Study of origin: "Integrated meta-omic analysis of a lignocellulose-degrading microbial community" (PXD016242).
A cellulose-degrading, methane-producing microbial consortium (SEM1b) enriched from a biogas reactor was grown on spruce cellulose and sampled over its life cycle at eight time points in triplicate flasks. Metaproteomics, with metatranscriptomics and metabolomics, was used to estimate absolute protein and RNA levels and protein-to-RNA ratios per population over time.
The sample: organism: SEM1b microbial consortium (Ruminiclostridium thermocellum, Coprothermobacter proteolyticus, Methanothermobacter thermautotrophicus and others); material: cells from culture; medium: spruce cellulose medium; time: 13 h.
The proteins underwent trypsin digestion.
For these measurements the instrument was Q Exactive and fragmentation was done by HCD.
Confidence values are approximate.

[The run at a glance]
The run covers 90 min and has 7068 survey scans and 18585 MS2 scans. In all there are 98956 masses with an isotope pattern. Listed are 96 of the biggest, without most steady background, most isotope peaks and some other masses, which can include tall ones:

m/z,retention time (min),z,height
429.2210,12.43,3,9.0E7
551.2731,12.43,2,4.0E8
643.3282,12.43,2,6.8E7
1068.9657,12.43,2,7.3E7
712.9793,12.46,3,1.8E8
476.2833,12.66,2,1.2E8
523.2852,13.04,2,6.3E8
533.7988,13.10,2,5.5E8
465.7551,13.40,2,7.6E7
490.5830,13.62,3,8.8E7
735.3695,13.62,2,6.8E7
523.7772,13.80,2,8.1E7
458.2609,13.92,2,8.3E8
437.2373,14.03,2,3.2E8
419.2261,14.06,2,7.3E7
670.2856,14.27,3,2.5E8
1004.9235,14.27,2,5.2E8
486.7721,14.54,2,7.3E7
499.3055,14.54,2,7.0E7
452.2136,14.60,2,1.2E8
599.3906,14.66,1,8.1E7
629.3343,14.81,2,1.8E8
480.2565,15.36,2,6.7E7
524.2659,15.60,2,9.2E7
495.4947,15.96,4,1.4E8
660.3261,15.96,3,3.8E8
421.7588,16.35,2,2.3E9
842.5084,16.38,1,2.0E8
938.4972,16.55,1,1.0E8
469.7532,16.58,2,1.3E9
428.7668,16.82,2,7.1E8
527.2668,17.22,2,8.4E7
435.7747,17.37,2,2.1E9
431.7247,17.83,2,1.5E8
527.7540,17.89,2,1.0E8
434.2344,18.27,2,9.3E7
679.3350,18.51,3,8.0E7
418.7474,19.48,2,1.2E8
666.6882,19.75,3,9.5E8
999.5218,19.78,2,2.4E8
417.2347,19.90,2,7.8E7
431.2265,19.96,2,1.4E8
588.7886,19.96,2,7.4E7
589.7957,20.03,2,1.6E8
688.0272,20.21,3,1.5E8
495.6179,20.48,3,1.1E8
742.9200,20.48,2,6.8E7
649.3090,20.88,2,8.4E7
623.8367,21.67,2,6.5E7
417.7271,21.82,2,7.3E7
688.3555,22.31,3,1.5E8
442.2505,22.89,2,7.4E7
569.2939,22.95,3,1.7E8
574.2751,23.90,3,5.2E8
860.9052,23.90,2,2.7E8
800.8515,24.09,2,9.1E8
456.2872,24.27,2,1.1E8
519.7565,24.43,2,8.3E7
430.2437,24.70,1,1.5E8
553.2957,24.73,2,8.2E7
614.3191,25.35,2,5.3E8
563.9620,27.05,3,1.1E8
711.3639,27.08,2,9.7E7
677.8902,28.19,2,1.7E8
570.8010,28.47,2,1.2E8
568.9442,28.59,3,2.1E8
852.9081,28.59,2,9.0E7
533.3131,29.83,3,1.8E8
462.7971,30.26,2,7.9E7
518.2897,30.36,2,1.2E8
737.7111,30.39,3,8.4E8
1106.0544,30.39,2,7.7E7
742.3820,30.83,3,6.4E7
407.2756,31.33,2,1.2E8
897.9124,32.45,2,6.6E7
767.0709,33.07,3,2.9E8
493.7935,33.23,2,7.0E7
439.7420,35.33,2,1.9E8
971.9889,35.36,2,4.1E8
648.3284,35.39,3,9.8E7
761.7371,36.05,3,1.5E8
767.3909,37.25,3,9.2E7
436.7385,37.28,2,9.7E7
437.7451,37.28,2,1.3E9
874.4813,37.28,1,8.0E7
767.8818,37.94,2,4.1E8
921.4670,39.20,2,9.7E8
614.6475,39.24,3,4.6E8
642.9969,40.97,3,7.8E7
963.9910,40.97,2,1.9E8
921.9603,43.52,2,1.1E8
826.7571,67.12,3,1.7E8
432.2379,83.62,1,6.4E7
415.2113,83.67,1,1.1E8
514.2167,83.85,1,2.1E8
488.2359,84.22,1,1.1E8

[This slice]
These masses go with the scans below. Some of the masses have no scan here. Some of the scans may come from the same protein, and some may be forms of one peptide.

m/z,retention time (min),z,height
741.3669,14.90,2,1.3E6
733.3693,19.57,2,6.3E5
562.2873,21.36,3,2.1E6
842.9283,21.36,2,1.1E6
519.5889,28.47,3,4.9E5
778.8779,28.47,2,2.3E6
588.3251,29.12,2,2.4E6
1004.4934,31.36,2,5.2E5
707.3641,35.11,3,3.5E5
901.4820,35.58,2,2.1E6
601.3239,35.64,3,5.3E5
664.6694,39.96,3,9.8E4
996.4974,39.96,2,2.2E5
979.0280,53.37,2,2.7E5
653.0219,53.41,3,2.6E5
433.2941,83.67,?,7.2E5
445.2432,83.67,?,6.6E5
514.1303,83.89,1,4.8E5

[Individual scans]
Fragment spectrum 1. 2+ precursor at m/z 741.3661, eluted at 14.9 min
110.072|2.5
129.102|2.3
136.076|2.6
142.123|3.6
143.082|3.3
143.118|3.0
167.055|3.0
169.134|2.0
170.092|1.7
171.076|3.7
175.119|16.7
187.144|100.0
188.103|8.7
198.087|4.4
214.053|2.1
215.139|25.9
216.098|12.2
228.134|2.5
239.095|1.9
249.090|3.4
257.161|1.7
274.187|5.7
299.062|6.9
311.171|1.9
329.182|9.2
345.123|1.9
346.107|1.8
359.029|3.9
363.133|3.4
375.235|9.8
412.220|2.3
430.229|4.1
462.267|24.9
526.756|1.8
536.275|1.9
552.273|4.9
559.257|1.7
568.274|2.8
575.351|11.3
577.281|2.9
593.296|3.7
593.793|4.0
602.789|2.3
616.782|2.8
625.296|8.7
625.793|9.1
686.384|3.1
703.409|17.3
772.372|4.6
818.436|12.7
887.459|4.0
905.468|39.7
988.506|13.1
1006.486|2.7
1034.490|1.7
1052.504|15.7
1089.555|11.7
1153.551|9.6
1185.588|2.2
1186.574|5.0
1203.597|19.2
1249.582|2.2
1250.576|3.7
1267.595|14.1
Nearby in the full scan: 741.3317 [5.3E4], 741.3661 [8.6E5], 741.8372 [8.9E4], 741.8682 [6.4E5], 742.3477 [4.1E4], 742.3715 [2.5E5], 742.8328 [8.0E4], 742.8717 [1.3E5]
Fragment ions: 187.144 [a2+] | 905.468 [y8+] | 215.139 [b2+] | 462.267 [y4+] | 1203.597 [y11-CH4SO+] | 703.409 [y6+] | 175.119 [y1+] | 1052.504 [y9+] | 1267.595 [y11+] | 988.506 [y9-CH4SO+] | 818.436 [y7+] | 216.098 [internal-NT] | 1089.555 [y10-CH4SO+] | 575.351 [y5+] | 375.235 [y3+] | 1153.551 [y10+] | 329.182 [b3+] | 625.793 [y11-NH3++] | 625.296 [y11-H2O++] | 188.103 [internal-NT-CO] | 274.187 [y2+] | 198.087 [internal-NT-H2O] | 430.229 [b4+] | 887.459 [y8-H2O+] | 1250.576 [y11-NH3+] | 249.090 [internal-TM(ox)] | 363.133 [internal-NTM(ox)] | 686.384 [y6-NH3+] | 577.281 [y10++] | 568.274 [y10-H2O++] | 228.134 [internal-IN] | 412.220 [b4-H2O+] | 1249.582 [y11-H2O+] | 311.171 [b3-H2O+] | 345.123 [internal-NTM(ox)-H2O] | 526.756 [y9++] | 1034.490 [y9-H2O+] | 559.257 [b5-H2O+] | 257.161 [y2-NH3+]
Possible peptides: {"TINTM(ox)SDQLSTVR": "confident, 99%"}
From: Ribosome-recycling factor (frr, B5Y8J2, Coprothermobacter proteolyticus)

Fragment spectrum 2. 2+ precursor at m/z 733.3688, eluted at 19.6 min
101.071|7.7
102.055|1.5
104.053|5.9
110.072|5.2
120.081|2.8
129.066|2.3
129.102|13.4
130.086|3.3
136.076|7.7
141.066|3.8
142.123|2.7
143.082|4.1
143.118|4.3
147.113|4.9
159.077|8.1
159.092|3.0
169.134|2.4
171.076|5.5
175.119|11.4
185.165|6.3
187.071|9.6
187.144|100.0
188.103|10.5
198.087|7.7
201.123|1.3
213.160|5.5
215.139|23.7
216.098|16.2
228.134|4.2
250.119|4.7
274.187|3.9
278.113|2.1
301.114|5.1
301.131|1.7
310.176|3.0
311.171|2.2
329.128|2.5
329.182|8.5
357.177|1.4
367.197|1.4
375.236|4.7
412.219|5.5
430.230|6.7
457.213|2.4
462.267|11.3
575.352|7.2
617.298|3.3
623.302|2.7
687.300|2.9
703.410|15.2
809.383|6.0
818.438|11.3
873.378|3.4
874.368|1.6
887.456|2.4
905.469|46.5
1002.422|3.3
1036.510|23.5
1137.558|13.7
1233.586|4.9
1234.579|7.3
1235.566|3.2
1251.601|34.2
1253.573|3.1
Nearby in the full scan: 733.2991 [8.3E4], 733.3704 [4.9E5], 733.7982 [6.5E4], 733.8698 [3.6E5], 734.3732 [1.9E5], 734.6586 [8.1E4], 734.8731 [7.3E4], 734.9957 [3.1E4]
Relative to scan 1, this peptide measures about 15.99 Da lighter. Shared peaks include that scan's y1+, y2+, y3+, y4+, y5+, y6+, y7+ and y8+. Shifted by that mass: scan 1's y9+ to 1036.510, y10+ to 1137.558, y11+ to 1251.601.
Fragment ions: 187.144 [a2+] | 905.469 [y8+] | 1251.601 [y11+] | 215.139 [b2+] | 1036.510 [y9+] | 216.098 [internal-NT] | 703.410 [y6+] | 1137.558 [y10+] | 175.119 [y1+] | 462.267 [y4+] | 818.438 [y7+] | 188.103 [internal-NT-CO] | 329.182 [b3+] | 198.087 [internal-NT-H2O] | 101.071 [imm(Q)] | 1234.579 [y11-NH3+] | 575.352 [y5+] | 430.230 [b4+] | 104.053 [imm(M)] | 412.219 [b4-H2O+] | 1233.586 [y11-H2O+] | 375.236 [y3+] | 228.134 [internal-IN] | 274.187 [y2+] | 873.378 [b8-H2O+] | 617.298 [y11-H2O++] | 887.456 [y8-H2O+] | 311.171 [b3-H2O+] | 874.368 [b8-NH3+] | 357.177 [internal-DQL] | 201.123 [internal-LS]
Possible peptides: {"TINTMSDQLSTVR": "confident, 99%"}
From: Ribosome-recycling factor (frr, B5Y8J2, Coprothermobacter proteolyticus)

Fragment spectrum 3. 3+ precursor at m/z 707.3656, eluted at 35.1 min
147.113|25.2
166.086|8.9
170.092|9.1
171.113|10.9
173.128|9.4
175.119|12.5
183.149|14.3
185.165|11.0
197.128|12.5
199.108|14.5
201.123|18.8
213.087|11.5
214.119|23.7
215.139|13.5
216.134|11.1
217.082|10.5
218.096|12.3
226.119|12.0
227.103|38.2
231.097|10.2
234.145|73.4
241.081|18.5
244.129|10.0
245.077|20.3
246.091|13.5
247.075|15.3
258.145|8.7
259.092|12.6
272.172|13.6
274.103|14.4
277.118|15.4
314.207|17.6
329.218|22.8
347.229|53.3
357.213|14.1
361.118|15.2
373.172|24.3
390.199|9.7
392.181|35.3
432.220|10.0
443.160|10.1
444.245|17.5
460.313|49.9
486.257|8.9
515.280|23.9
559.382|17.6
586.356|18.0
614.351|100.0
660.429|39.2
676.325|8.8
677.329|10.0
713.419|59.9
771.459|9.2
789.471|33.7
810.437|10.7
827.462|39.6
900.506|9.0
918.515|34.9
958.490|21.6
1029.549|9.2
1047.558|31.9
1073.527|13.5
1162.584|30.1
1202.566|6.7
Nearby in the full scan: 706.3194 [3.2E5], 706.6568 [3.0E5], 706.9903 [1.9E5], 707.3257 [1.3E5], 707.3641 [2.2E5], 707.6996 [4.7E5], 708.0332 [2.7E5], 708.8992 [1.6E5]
Fragment ions: 614.351 [b6+] | 234.145 [y2+] | 713.419 [b7+] | 347.229 [y3+] | 460.313 [y4+] | 827.462 [b8+] | 660.429 [y6+] | 918.515 [y8+] | 789.471 [y7+] | 1047.558 [y9+] | 1162.584 [y10+] | 147.113 [y1+] | 373.172 [internal-SDAV] | 515.280 [b5+] | 214.119 [internal-VN] | 329.218 [b3+] | 245.077 [internal-DE] | 201.123 [internal-LS] | 241.081 [internal-EE-H2O] | 586.356 [a6+] | 559.382 [y5+] | 314.207 [internal-TVL] | 444.245 [b4+] | 247.075 [internal-MD] | 361.118 [internal-NMD] | 274.103 [internal-SDA] | 357.213 [b7++] | 246.091 [internal-NM] | 1073.527 [b10+] | 259.092 [internal-EE] | 218.096 [internal-NM-CO] | 213.087 [internal-ET-H2O] | 216.134 [y2-H2O+] | 171.113 [internal-AV] | 810.437 [b8-NH3+] | 217.082 [internal-DE-CO] | 231.097 [internal-ET] | 173.128 [internal-LS-CO] | 1029.549 [y9-H2O+] | 771.459 [y7-H2O+] | 900.506 [y8-H2O+] | 258.145 [b5++] | 1202.566 [b11+]
Possible peptides: {"KLSDAVVNMDEEETVLLSK": "confident, 99%"}
From: Cobalamin B12-binding domain protein (Cthe_2784, A3DJ54, Acetivibrio thermocellus)

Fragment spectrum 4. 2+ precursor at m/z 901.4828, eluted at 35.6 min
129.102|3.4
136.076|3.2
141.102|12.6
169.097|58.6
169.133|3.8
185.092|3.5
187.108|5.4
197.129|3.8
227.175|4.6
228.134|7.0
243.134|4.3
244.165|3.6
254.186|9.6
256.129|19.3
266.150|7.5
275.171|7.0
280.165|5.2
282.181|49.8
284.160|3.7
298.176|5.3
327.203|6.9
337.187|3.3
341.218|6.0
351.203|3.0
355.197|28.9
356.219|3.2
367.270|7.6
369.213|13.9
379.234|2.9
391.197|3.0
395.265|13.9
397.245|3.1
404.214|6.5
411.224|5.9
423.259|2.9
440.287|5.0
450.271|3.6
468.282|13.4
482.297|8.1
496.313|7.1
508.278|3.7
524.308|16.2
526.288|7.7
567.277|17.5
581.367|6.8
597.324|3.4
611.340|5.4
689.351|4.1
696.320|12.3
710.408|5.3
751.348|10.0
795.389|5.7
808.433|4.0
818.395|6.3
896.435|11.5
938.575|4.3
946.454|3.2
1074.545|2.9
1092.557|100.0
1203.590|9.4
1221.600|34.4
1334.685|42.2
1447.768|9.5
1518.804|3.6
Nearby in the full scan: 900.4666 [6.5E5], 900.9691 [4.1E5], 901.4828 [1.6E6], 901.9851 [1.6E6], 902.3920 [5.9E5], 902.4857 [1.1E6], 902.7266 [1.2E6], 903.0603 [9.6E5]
Fragment ions: 1092.557 [y10+] | 169.097 [b2-H2O+] | 282.181 [internal-PAI] | 1334.685 [y12+] | 1221.600 [y11+] | 355.197 [b4+] | 256.129 [internal-SPA] | 567.277 [y5+] | 524.308 [internal-PAILE] | 395.265 [internal-PAIL] | 369.213 [internal-SPAI] | 468.282 [b5+] | 696.320 [y6+] | 896.435 [y8+] | 1447.768 [y13+] | 1203.590 [y11-H2O+] | 526.288 [internal-PVTVE] | 266.150 [b3-H2O+] | 275.171 [y3+] | 327.203 [a4+] | 581.367 [b6+] | 404.214 [y4+] | 795.389 [y7+] | 187.108 [b2+] | 298.176 [internal-PVT] | 710.408 [b7+] | 280.165 [internal-PVT-H2O] | 440.287 [a5+] | 227.175 [internal-IL] | 243.134 [internal-LE] | 689.351 [internal-PVTVEY] | 808.433 [y15++] | 169.133 [internal-PV-CO] | 197.129 [internal-PV] | 284.160 [b3+] | 450.271 [b5-H2O+] | 1518.804 [y14+] | 185.092 [internal-SP] | 129.102 [y1-H2O+] | 337.187 [b4-H2O+] | 356.219 [internal-ILE] | 136.076 [imm(Y)] | 397.245 [internal-PVTV] | 1074.545 [y10-H2O+]
Possible peptides: {"VSPAILEPVTVEYEGAK": "confident, 99%"}
From: Ribosome-recycling factor (frr, B5Y8J2, Coprothermobacter proteolyticus)

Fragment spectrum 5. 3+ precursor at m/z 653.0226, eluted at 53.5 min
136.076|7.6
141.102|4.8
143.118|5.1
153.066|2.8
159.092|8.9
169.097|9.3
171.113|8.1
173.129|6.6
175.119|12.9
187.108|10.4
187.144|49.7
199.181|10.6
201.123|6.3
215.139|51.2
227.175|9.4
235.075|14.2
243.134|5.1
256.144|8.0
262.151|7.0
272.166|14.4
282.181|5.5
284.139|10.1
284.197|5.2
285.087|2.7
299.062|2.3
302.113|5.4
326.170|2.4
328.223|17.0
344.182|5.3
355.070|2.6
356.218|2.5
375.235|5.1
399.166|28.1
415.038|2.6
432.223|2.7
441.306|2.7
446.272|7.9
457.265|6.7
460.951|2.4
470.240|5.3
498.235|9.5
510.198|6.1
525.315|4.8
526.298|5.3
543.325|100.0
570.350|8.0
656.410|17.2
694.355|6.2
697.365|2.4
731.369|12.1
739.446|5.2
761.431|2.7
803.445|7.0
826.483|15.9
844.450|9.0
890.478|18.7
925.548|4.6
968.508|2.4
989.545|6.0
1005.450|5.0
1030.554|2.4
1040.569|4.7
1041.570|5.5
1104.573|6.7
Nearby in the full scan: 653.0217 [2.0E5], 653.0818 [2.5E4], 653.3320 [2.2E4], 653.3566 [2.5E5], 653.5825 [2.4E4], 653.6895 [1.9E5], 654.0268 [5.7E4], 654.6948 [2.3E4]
Fragment ions: 543.325 [y5+] | 215.139 [b2+] | 187.144 [a2+] | 399.166 [internal-PWD] | 890.478 [y8+] | 656.410 [y6+] | 328.223 [b3+] | 826.483 [y8-CH4SO+] | 272.166 [y5++] | 235.075 [internal-SM(ox)] | 175.119 [y1+] | 199.181 [internal-LI-CO] | 187.108 [internal-VS] | 284.139 [internal-PW] | 498.235 [internal-PWDV] | 227.175 [internal-LI] | 169.097 [internal-PA] | 159.092 [imm(W)] | 256.144 [internal-PW-CO] | 570.350 [b5+] | 446.272 [y4+] | 803.445 [y7+] | 262.151 [y2+] | 1104.573 [y10+] | 173.129 [internal-IS-CO] | 201.123 [internal-IS] | 694.355 [y12++] | 989.545 [y9+] | 282.181 [internal-IPA] | 1041.570 [y10-CH4SO+ iso1] | 302.113 [internal-WD] | 526.298 [y5-NH3+] | 739.446 [y7-CH4SO+] | 243.134 [internal-IE] | 375.235 [y3+] | 141.102 [internal-PA-CO] | 525.315 [y5-H2O+] | 1040.569 [y10-CH4SO+] | 925.548 [y9-CH4SO+] | 441.306 [b4+] | 356.218 [internal-IIE] | 968.508 [b8+]
Possible peptides: {"TLIIEPWDVSM(ox)IPAISR": "confident, 99%"}
From: Ribosome-recycling factor (frr, B5Y8J2, Coprothermobacter proteolyticus)

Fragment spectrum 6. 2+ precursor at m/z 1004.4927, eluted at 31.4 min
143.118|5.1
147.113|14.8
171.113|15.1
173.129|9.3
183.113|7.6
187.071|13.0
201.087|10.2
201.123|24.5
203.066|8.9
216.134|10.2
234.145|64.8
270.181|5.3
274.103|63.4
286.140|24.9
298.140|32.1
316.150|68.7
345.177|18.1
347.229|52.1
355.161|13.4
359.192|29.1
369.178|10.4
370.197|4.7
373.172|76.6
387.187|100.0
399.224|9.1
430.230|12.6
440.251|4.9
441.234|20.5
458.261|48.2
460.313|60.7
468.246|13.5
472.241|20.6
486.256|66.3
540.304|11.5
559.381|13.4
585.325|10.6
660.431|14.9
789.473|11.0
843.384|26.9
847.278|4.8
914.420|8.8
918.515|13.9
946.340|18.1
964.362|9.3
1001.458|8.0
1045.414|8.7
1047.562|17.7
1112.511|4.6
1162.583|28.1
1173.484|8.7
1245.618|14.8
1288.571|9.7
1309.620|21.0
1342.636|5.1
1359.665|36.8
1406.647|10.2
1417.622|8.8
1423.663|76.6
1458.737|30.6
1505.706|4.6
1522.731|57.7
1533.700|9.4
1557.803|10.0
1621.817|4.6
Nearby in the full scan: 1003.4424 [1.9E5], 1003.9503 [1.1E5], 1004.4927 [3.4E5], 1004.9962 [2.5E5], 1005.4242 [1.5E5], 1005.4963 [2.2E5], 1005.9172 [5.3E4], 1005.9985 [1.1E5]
Against scan 3, the neutral mass is about 112.10 Da lighter. Recurring here: that scan's y3+, y4+, y5+, y6+, y7+, y8+, y9+ and y10+.
Fragment ions: 387.187 [b4+] | 373.172 [internal-SDAV] | 1423.663 [y12+] | 316.150 [b3+] | 486.256 [b5+] | 234.145 [y2+] | 274.103 [internal-SDA] | 460.313 [y4+] | 1522.731 [y13+] | 347.229 [y3+] | 458.261 [a5+] | 1359.665 [y12-CH4SO+] | 298.140 [b3-H2O+] | 1458.737 [y13-CH4SO+] | 359.192 [a4+] | 1162.583 [y10+] | 286.140 [internal-DAV] | 201.123 [b2+] | 1309.620 [y11+] | 1047.562 [y9+] | 171.113 [internal-AV] | 660.431 [y6+] | 1245.618 [y11-CH4SO+] | 147.113 [y1+] | 918.515 [y8+] | 468.246 [b5-H2O+] | 559.381 [y5+] | 187.071 [internal-DA] | 789.473 [y7+] | 585.325 [b6+] | 369.178 [b4-H2O+] | 216.134 [y2-H2O+] | 1406.647 [y12-NH3+] | 1557.803 [y14-CH4SO+] | 173.129 [a2+] | 203.066 [internal-SD] | 183.113 [b2-H2O+] | 270.181 [internal-AVV] | 143.118 [internal-AV-CO] | 1505.706 [y13-NH3+]
Possible peptides: {"LSDAVVNM(ox)DEEETVLLSK": "confident, 99%"}
From: Cobalamin B12-binding domain protein (Cthe_2784, A3DJ54, Acetivibrio thermocellus)

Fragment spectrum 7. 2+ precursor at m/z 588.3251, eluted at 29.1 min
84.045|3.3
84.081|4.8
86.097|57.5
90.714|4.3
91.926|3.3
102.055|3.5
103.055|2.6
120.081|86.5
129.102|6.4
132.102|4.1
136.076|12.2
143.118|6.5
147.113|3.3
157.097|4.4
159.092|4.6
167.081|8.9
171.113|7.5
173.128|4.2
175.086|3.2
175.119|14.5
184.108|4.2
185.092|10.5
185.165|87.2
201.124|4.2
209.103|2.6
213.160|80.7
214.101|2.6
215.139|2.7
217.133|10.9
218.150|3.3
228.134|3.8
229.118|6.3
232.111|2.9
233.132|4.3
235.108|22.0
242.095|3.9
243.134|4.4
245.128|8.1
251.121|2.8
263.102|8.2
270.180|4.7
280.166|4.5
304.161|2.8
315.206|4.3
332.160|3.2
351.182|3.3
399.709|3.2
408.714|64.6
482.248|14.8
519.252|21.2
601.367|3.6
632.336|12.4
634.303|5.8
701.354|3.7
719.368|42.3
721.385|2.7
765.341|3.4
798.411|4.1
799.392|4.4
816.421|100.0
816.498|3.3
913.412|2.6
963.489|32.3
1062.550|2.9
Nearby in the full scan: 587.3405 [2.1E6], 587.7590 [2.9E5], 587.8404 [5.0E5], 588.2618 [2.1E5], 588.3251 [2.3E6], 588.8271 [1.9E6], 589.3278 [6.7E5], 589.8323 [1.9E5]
Fragment ions: 816.421 [y7+] | 185.165 [a2+] | 120.081 [imm(F)] | 213.160 [b2+] | 408.714 [y7++] | 86.097 [imm(L/I)] | 719.368 [y6+] | 963.489 [y8+] | 519.252 [y4+] | 482.248 [y8++] | 175.119 [y1+] | 632.336 [y5+] | 217.133 [internal-FP-CO] | 185.092 [internal-PS] | 167.081 [internal-PS-H2O] | 245.128 [internal-FP] | 157.097 [internal-PS-CO] | 799.392 [y7-NH3+] | 173.128 [internal-SL-CO] | 201.124 [internal-SL] | 798.411 [y7-H2O+] | 701.354 [y6-H2O+] | 102.055 [imm(E)] | 351.182 [y6-H2O++] | 84.045 [imm(E-H2O)] | 399.709 [y7-H2O++] | 332.160 [internal-FPS] | 1062.550 [y9+] | 304.161 [y2+]
Possible peptides: {"LVFPSLSQER": "confident, 99%"}
From: Ribosome-recycling factor (frr, B5Y8J2, Coprothermobacter proteolyticus)

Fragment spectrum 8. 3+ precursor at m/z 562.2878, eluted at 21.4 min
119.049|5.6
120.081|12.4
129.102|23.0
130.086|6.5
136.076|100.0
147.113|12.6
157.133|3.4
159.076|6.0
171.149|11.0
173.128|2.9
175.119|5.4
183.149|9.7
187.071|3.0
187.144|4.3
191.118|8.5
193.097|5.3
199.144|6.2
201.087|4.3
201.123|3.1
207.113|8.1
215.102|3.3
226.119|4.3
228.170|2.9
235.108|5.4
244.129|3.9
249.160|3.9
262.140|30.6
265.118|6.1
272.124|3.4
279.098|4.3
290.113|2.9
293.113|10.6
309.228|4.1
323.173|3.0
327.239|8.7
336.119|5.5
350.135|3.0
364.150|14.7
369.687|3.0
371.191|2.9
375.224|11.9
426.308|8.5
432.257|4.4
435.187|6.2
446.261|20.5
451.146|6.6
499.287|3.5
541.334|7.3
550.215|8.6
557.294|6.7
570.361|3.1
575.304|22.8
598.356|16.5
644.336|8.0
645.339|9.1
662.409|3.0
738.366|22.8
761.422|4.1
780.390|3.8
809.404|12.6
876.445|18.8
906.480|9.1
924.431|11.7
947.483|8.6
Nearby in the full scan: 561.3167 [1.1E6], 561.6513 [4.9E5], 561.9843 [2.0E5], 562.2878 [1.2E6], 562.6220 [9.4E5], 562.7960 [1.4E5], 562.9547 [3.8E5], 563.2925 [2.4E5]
Fragment ions: 136.076 [imm(Y)] | 262.140 [y2+] | 129.102 [y1-H2O+] | 575.304 [y5+] | 738.366 [y6+] | 446.261 [y4+] | 876.445 [b8+] | 598.356 [b6+] | 364.150 [internal-AYE] | 809.404 [y7+] | 147.113 [y1+] | 375.224 [y3+] | 924.431 [y8+] | 171.149 [internal-VV-CO] | 293.113 [internal-YE] | 327.239 [b3+] | 947.483 [b9+] | 426.308 [b4+] | 207.113 [internal-AY-CO] | 541.334 [b5+] | 557.294 [y5-H2O+] | 451.146 [internal-DGYD] | 130.086 [y1-NH3+] | 199.144 [internal-VV] | 435.187 [internal-VDGY] | 265.118 [internal-YE-CO] | 159.076 [internal-DA-CO] | 336.119 [internal-DGY] | 235.108 [internal-AY] | 279.098 [internal-YD] | 201.087 [internal-EA] | 761.422 [b7+] | 309.228 [b3-H2O+] | 244.129 [y2-H2O+] | 272.124 [internal-VDG] | 215.102 [internal-VD] | 570.361 [a6+] | 350.135 [internal-YDA] | 369.687 [y6++] | 187.071 [internal-DA] | 371.191 [internal-VVDG] | 228.170 [b2+]
Possible peptides: {"KVVVDGYDAYEAIDK": "confident, 99%"}
From: Cobalamin B12-binding domain protein (Cthe_2784, A3DJ54, Acetivibrio thermocellus)

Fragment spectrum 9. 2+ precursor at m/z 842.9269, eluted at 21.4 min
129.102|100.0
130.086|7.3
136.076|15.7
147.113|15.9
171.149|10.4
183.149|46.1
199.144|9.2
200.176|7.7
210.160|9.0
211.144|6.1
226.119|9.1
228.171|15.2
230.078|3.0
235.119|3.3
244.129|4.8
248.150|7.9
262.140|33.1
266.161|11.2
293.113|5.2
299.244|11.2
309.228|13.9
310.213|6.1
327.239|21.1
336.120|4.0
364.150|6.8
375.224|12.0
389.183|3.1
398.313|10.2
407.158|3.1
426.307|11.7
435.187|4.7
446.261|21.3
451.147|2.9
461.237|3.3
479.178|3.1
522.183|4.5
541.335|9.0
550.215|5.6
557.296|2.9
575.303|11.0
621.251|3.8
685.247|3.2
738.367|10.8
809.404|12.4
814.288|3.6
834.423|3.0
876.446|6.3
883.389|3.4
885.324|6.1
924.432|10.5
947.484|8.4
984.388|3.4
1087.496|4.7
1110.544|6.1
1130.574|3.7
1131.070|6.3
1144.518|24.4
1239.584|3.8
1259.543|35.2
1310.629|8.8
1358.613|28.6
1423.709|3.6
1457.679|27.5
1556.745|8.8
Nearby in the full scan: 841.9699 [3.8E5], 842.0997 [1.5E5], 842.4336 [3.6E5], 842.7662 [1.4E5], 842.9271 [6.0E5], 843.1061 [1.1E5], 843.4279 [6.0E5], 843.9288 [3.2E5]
Same neutral mass as scan 8, in a different charge state and at about the same time. Shared peaks include that scan's y1+, y2+, y3+, y4+, y5+, y6+, y7+ and y8+.
Fragment ions: 129.102 [y1-H2O+] | 1259.543 [y11+] | 262.140 [y2+] | 1358.613 [y12+] | 1457.679 [y13+] | 1144.518 [y10+] | 446.261 [y4+] | 327.239 [b3+] | 147.113 [y1+] | 136.076 [imm(Y)] | 228.171 [b2+] | 309.228 [b3-H2O+] | 809.404 [y7+] | 375.224 [y3+] | 426.307 [b4+] | 299.244 [a3+] | 575.303 [y5+] | 738.367 [y6+] | 924.432 [y8+] | 171.149 [internal-VV-CO] | 398.313 [a4+] | 199.144 [internal-VV] | 541.335 [b5+] | 210.160 [b2-H2O+] | 1556.745 [y14+] | 1310.629 [b12+] | 947.484 [b9+] | 200.176 [a2+] | 130.086 [y1-NH3+] | 364.150 [internal-AYE] | 876.446 [b8+] | 211.144 [b2-NH3+] | 1110.544 [b10+] | 310.213 [b3-NH3+] | 293.113 [internal-YE] | 244.129 [y2-H2O+] | 1087.496 [y9+] | 435.187 [internal-VDGY] | 336.120 [internal-DGY] | 1239.584 [b11+] | 1423.709 [b13+] | 479.178 [internal-DAYE] | 407.158 [internal-GYDA] | 451.147 [internal-DGYD] | 557.296 [y5-H2O+]
Possible peptides: {"KVVVDGYDAYEAIDK": "confident, 99%"}
From: Cobalamin B12-binding domain protein (Cthe_2784, A3DJ54, Acetivibrio thermocellus)

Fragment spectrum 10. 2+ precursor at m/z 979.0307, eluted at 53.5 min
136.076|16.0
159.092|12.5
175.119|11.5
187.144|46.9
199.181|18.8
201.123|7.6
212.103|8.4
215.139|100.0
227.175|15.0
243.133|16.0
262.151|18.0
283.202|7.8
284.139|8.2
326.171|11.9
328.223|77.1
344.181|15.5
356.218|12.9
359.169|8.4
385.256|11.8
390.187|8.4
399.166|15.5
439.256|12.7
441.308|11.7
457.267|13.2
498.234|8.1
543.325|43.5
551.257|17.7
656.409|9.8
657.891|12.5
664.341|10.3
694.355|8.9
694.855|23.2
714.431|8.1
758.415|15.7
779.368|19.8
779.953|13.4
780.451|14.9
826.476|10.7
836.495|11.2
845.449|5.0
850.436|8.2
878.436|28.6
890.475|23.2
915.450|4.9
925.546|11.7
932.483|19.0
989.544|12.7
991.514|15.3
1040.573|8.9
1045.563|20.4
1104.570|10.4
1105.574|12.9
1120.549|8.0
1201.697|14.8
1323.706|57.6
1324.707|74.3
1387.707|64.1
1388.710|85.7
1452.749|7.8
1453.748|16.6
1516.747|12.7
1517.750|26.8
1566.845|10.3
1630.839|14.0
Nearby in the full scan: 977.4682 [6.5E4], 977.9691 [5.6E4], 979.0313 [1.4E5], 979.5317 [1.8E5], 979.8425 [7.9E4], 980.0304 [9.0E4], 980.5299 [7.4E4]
The same neutral mass as scan 5, in a different charge state and at about the same time. The peaks in common include scan 5's y1+, y2+, y5+, y6+, y8+, y9+, y10+ and y12++.
Fragment ions: 215.139 [b2+] | 1388.710 [y12+ iso1] | 328.223 [b3+] | 1324.707 [y12-CH4SO+ iso1] | 1387.707 [y12+] | 1323.706 [y12-CH4SO+] | 187.144 [a2+] | 543.325 [y5+] | 890.475 [y8+] | 262.151 [y2+] | 399.166 [internal-PWD] | 1105.574 [y10+ iso1] | 356.218 [internal-IIE] | 1516.747 [y13+] | 989.544 [y9+] | 159.092 [imm(W)] | 441.308 [b4+] | 925.546 [y9-CH4SO+] | 175.119 [y1+] | 826.476 [y8-CH4SO+] | 1104.570 [y10+] | 656.409 [y6+] | 1040.573 [y10-CH4SO+] | 694.355 [y12++] | 498.234 [internal-PWDV] | 1452.749 [y13-CH4SO+]
Possible peptides: {"TLIIEPWDVSM(ox)IPAISR": "confident, 99%"}
From: Ribosome-recycling factor (frr, B5Y8J2, Coprothermobacter proteolyticus)

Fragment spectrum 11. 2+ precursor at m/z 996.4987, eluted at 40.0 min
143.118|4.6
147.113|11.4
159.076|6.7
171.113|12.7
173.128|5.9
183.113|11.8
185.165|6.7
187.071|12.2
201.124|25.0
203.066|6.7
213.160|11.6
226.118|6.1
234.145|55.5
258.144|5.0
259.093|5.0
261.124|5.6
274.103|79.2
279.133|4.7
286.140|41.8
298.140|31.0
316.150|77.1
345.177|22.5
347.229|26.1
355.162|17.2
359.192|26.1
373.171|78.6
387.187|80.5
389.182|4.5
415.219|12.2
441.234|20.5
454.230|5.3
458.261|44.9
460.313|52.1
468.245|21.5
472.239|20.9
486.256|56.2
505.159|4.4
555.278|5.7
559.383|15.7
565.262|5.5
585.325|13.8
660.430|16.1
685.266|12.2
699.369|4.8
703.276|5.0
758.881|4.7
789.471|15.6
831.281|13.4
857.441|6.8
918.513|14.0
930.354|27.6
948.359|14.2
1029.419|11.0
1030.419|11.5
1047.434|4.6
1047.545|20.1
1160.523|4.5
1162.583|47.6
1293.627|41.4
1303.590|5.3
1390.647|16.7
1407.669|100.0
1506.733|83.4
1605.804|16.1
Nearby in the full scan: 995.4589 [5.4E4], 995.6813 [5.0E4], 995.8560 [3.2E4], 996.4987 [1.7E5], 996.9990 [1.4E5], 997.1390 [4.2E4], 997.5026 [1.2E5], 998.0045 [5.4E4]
Compared with scan 6, this peptide measures about 15.99 Da lighter. The peaks in common include that scan's y2+, y3+, y4+, y5+, y6+, y7+, y8+ and y10+. Moved by the same mass: scan 6's y11+ to 1293.627, y12+ to 1407.669, y13+ to 1506.733.
Fragment ions: 1407.669 [y12+] | 1506.733 [y13+] | 387.187 [b4+] | 274.103 [internal-SDA] | 373.171 [internal-SDAV] | 316.150 [b3+] | 486.256 [b5+] | 234.145 [y2+] | 460.313 [y4+] | 1162.583 [y10+] | 458.261 [a5+] | 286.140 [internal-DAV] | 1293.627 [y11+] | 298.140 [b3-H2O+] | 359.192 [a4+] | 347.229 [y3+] | 201.124 [b2+] | 468.245 [b5-H2O+] | 1390.647 [y12-NH3+] | 1605.804 [y14+] | 660.430 [y6+] | 559.383 [y5+] | 789.471 [y7+] | 918.513 [y8+] | 585.325 [b6+] | 171.113 [internal-AV] | 187.071 [internal-DA] | 183.113 [b2-H2O+] | 213.160 [internal-VL] | 147.113 [y1+] | 185.165 [internal-VL-CO] | 203.066 [internal-SD] | 159.076 [internal-DA-CO] | 173.128 [a2+] | 259.093 [internal-EE] | 699.369 [b7+] | 143.118 [internal-AV-CO] | 505.159 [internal-MDEE]
Possible peptides: {"LSDAVVNMDEEETVLLSK": "confident, 99%"}
From: Cobalamin B12-binding domain protein (Cthe_2784, A3DJ54, Acetivibrio thermocellus)

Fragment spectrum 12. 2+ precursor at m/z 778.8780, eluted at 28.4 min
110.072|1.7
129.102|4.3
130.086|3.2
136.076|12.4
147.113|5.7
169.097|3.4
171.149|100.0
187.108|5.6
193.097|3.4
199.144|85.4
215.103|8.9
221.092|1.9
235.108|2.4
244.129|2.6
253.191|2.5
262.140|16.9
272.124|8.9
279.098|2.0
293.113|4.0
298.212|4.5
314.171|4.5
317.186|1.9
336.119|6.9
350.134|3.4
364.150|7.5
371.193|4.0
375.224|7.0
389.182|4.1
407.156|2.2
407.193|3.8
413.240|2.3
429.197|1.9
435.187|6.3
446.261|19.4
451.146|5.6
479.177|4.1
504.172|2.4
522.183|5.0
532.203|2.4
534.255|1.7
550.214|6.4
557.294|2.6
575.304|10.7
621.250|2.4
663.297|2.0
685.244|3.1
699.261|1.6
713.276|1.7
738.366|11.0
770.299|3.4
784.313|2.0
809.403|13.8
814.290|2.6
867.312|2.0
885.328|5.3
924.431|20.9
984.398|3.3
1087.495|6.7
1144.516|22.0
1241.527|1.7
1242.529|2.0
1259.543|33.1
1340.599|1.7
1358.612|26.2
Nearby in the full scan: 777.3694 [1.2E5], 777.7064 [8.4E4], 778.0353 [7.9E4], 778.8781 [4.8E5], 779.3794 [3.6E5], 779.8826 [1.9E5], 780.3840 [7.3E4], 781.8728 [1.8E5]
Relative to scan 9, this peptide measures about 128.10 Da lighter. Shared peaks include scan 9's y5+, y6+, y7+, y8+, y9+, y10+, y11+ and y12+. Moved by the same mass: scan 9's b3+ to 199.144 (b2+ here), b4+ to 298.212 (b3+ here), b5+ to 413.240 (b4+ here).
Fragment ions: 171.149 [a2+] | 199.144 [b2+] | 1259.543 [y11+] | 1358.612 [y12+] | 1144.516 [y10+] | 924.431 [y8+] | 446.261 [y4+] | 262.140 [y2+] | 809.403 [y7+] | 136.076 [imm(Y)] | 738.366 [y6+] | 575.304 [y5+] | 215.103 [internal-VD] | 272.124 [internal-VDG] | 364.150 [internal-AYE] | 375.224 [y3+] | 336.119 [internal-DGY] | 1087.495 [y9+] | 435.187 [internal-VDGY] | 147.113 [y1+] | 451.146 [internal-DGYD] | 187.108 [internal-VD-CO] | 298.212 [b3+] | 314.171 [internal-VVD] | 129.102 [y1-H2O+] | 479.177 [internal-DAYE] | 371.193 [internal-VVDG] | 293.113 [internal-YE] | 350.134 [internal-YDA] | 193.097 [internal-GY-CO] | 130.086 [y1-NH3+] | 244.129 [y2-H2O+] | 557.294 [y5-H2O+] | 235.108 [internal-AY] | 413.240 [b4+] | 407.156 [internal-GYDA] | 1242.529 [y11-H2O+ iso1] | 279.098 [internal-YD] | 429.197 [internal-EAID] | 221.092 [internal-GY] | 1340.599 [y12-H2O+] | 1241.527 [y11-H2O+]
Possible peptides: {"VVVDGYDAYEAIDK": "confident, 99%"}
From: Cobalamin B12-binding domain protein (Cthe_2784, A3DJ54, Acetivibrio thermocellus)

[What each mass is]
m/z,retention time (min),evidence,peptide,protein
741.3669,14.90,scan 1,TINTM(ox)SDQLSTVR,frr
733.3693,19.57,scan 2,TINTMSDQLSTVR,frr
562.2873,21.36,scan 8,KVVVDGYDAYEAIDK,Cobalamin B12-binding domain protein (A3DJ54)
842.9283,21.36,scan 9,KVVVDGYDAYEAIDK,Cobalamin B12-binding domain protein (A3DJ54)
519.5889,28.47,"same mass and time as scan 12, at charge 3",VVVDGYDAYEAIDK,Cobalamin B12-binding domain protein (A3DJ54)
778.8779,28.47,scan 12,VVVDGYDAYEAIDK,Cobalamin B12-binding domain protein (A3DJ54)
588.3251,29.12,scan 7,LVFPSLSQER,frr
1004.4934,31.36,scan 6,LSDAVVNM(ox)DEEETVLLSK,Cobalamin B12-binding domain protein (A3DJ54)
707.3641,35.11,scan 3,KLSDAVVNMDEEETVLLSK,Cobalamin B12-binding domain protein (A3DJ54)
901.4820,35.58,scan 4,VSPAILEPVTVEYEGAK,frr
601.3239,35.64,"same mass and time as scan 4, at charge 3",VSPAILEPVTVEYEGAK,frr
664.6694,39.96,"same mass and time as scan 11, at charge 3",LSDAVVNMDEEETVLLSK,Cobalamin B12-binding domain protein (A3DJ54)
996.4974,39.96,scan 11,LSDAVVNMDEEETVLLSK,Cobalamin B12-binding domain protein (A3DJ54)
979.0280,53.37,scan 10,TLIIEPWDVSM(ox)IPAISR,frr
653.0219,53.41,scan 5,TLIIEPWDVSM(ox)IPAISR,frr
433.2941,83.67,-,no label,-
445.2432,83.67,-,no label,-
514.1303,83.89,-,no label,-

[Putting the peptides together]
- Scans 1, 2, 4, 5, 7 and 10: 4 peptides of Ribosome-recycling factor (frr, B5Y8J2, Coprothermobacter proteolyticus). These scans cover residues 17-29, 33-49, 65-81 and 101-110 of its 186 residues.
- Scans 3, 6, 8, 9, 11 and 12: 4 peptides of Cobalamin B12-binding domain protein (Cthe_2784, A3DJ54, Acetivibrio thermocellus). These scans cover residues 11-44 of its 221 residues.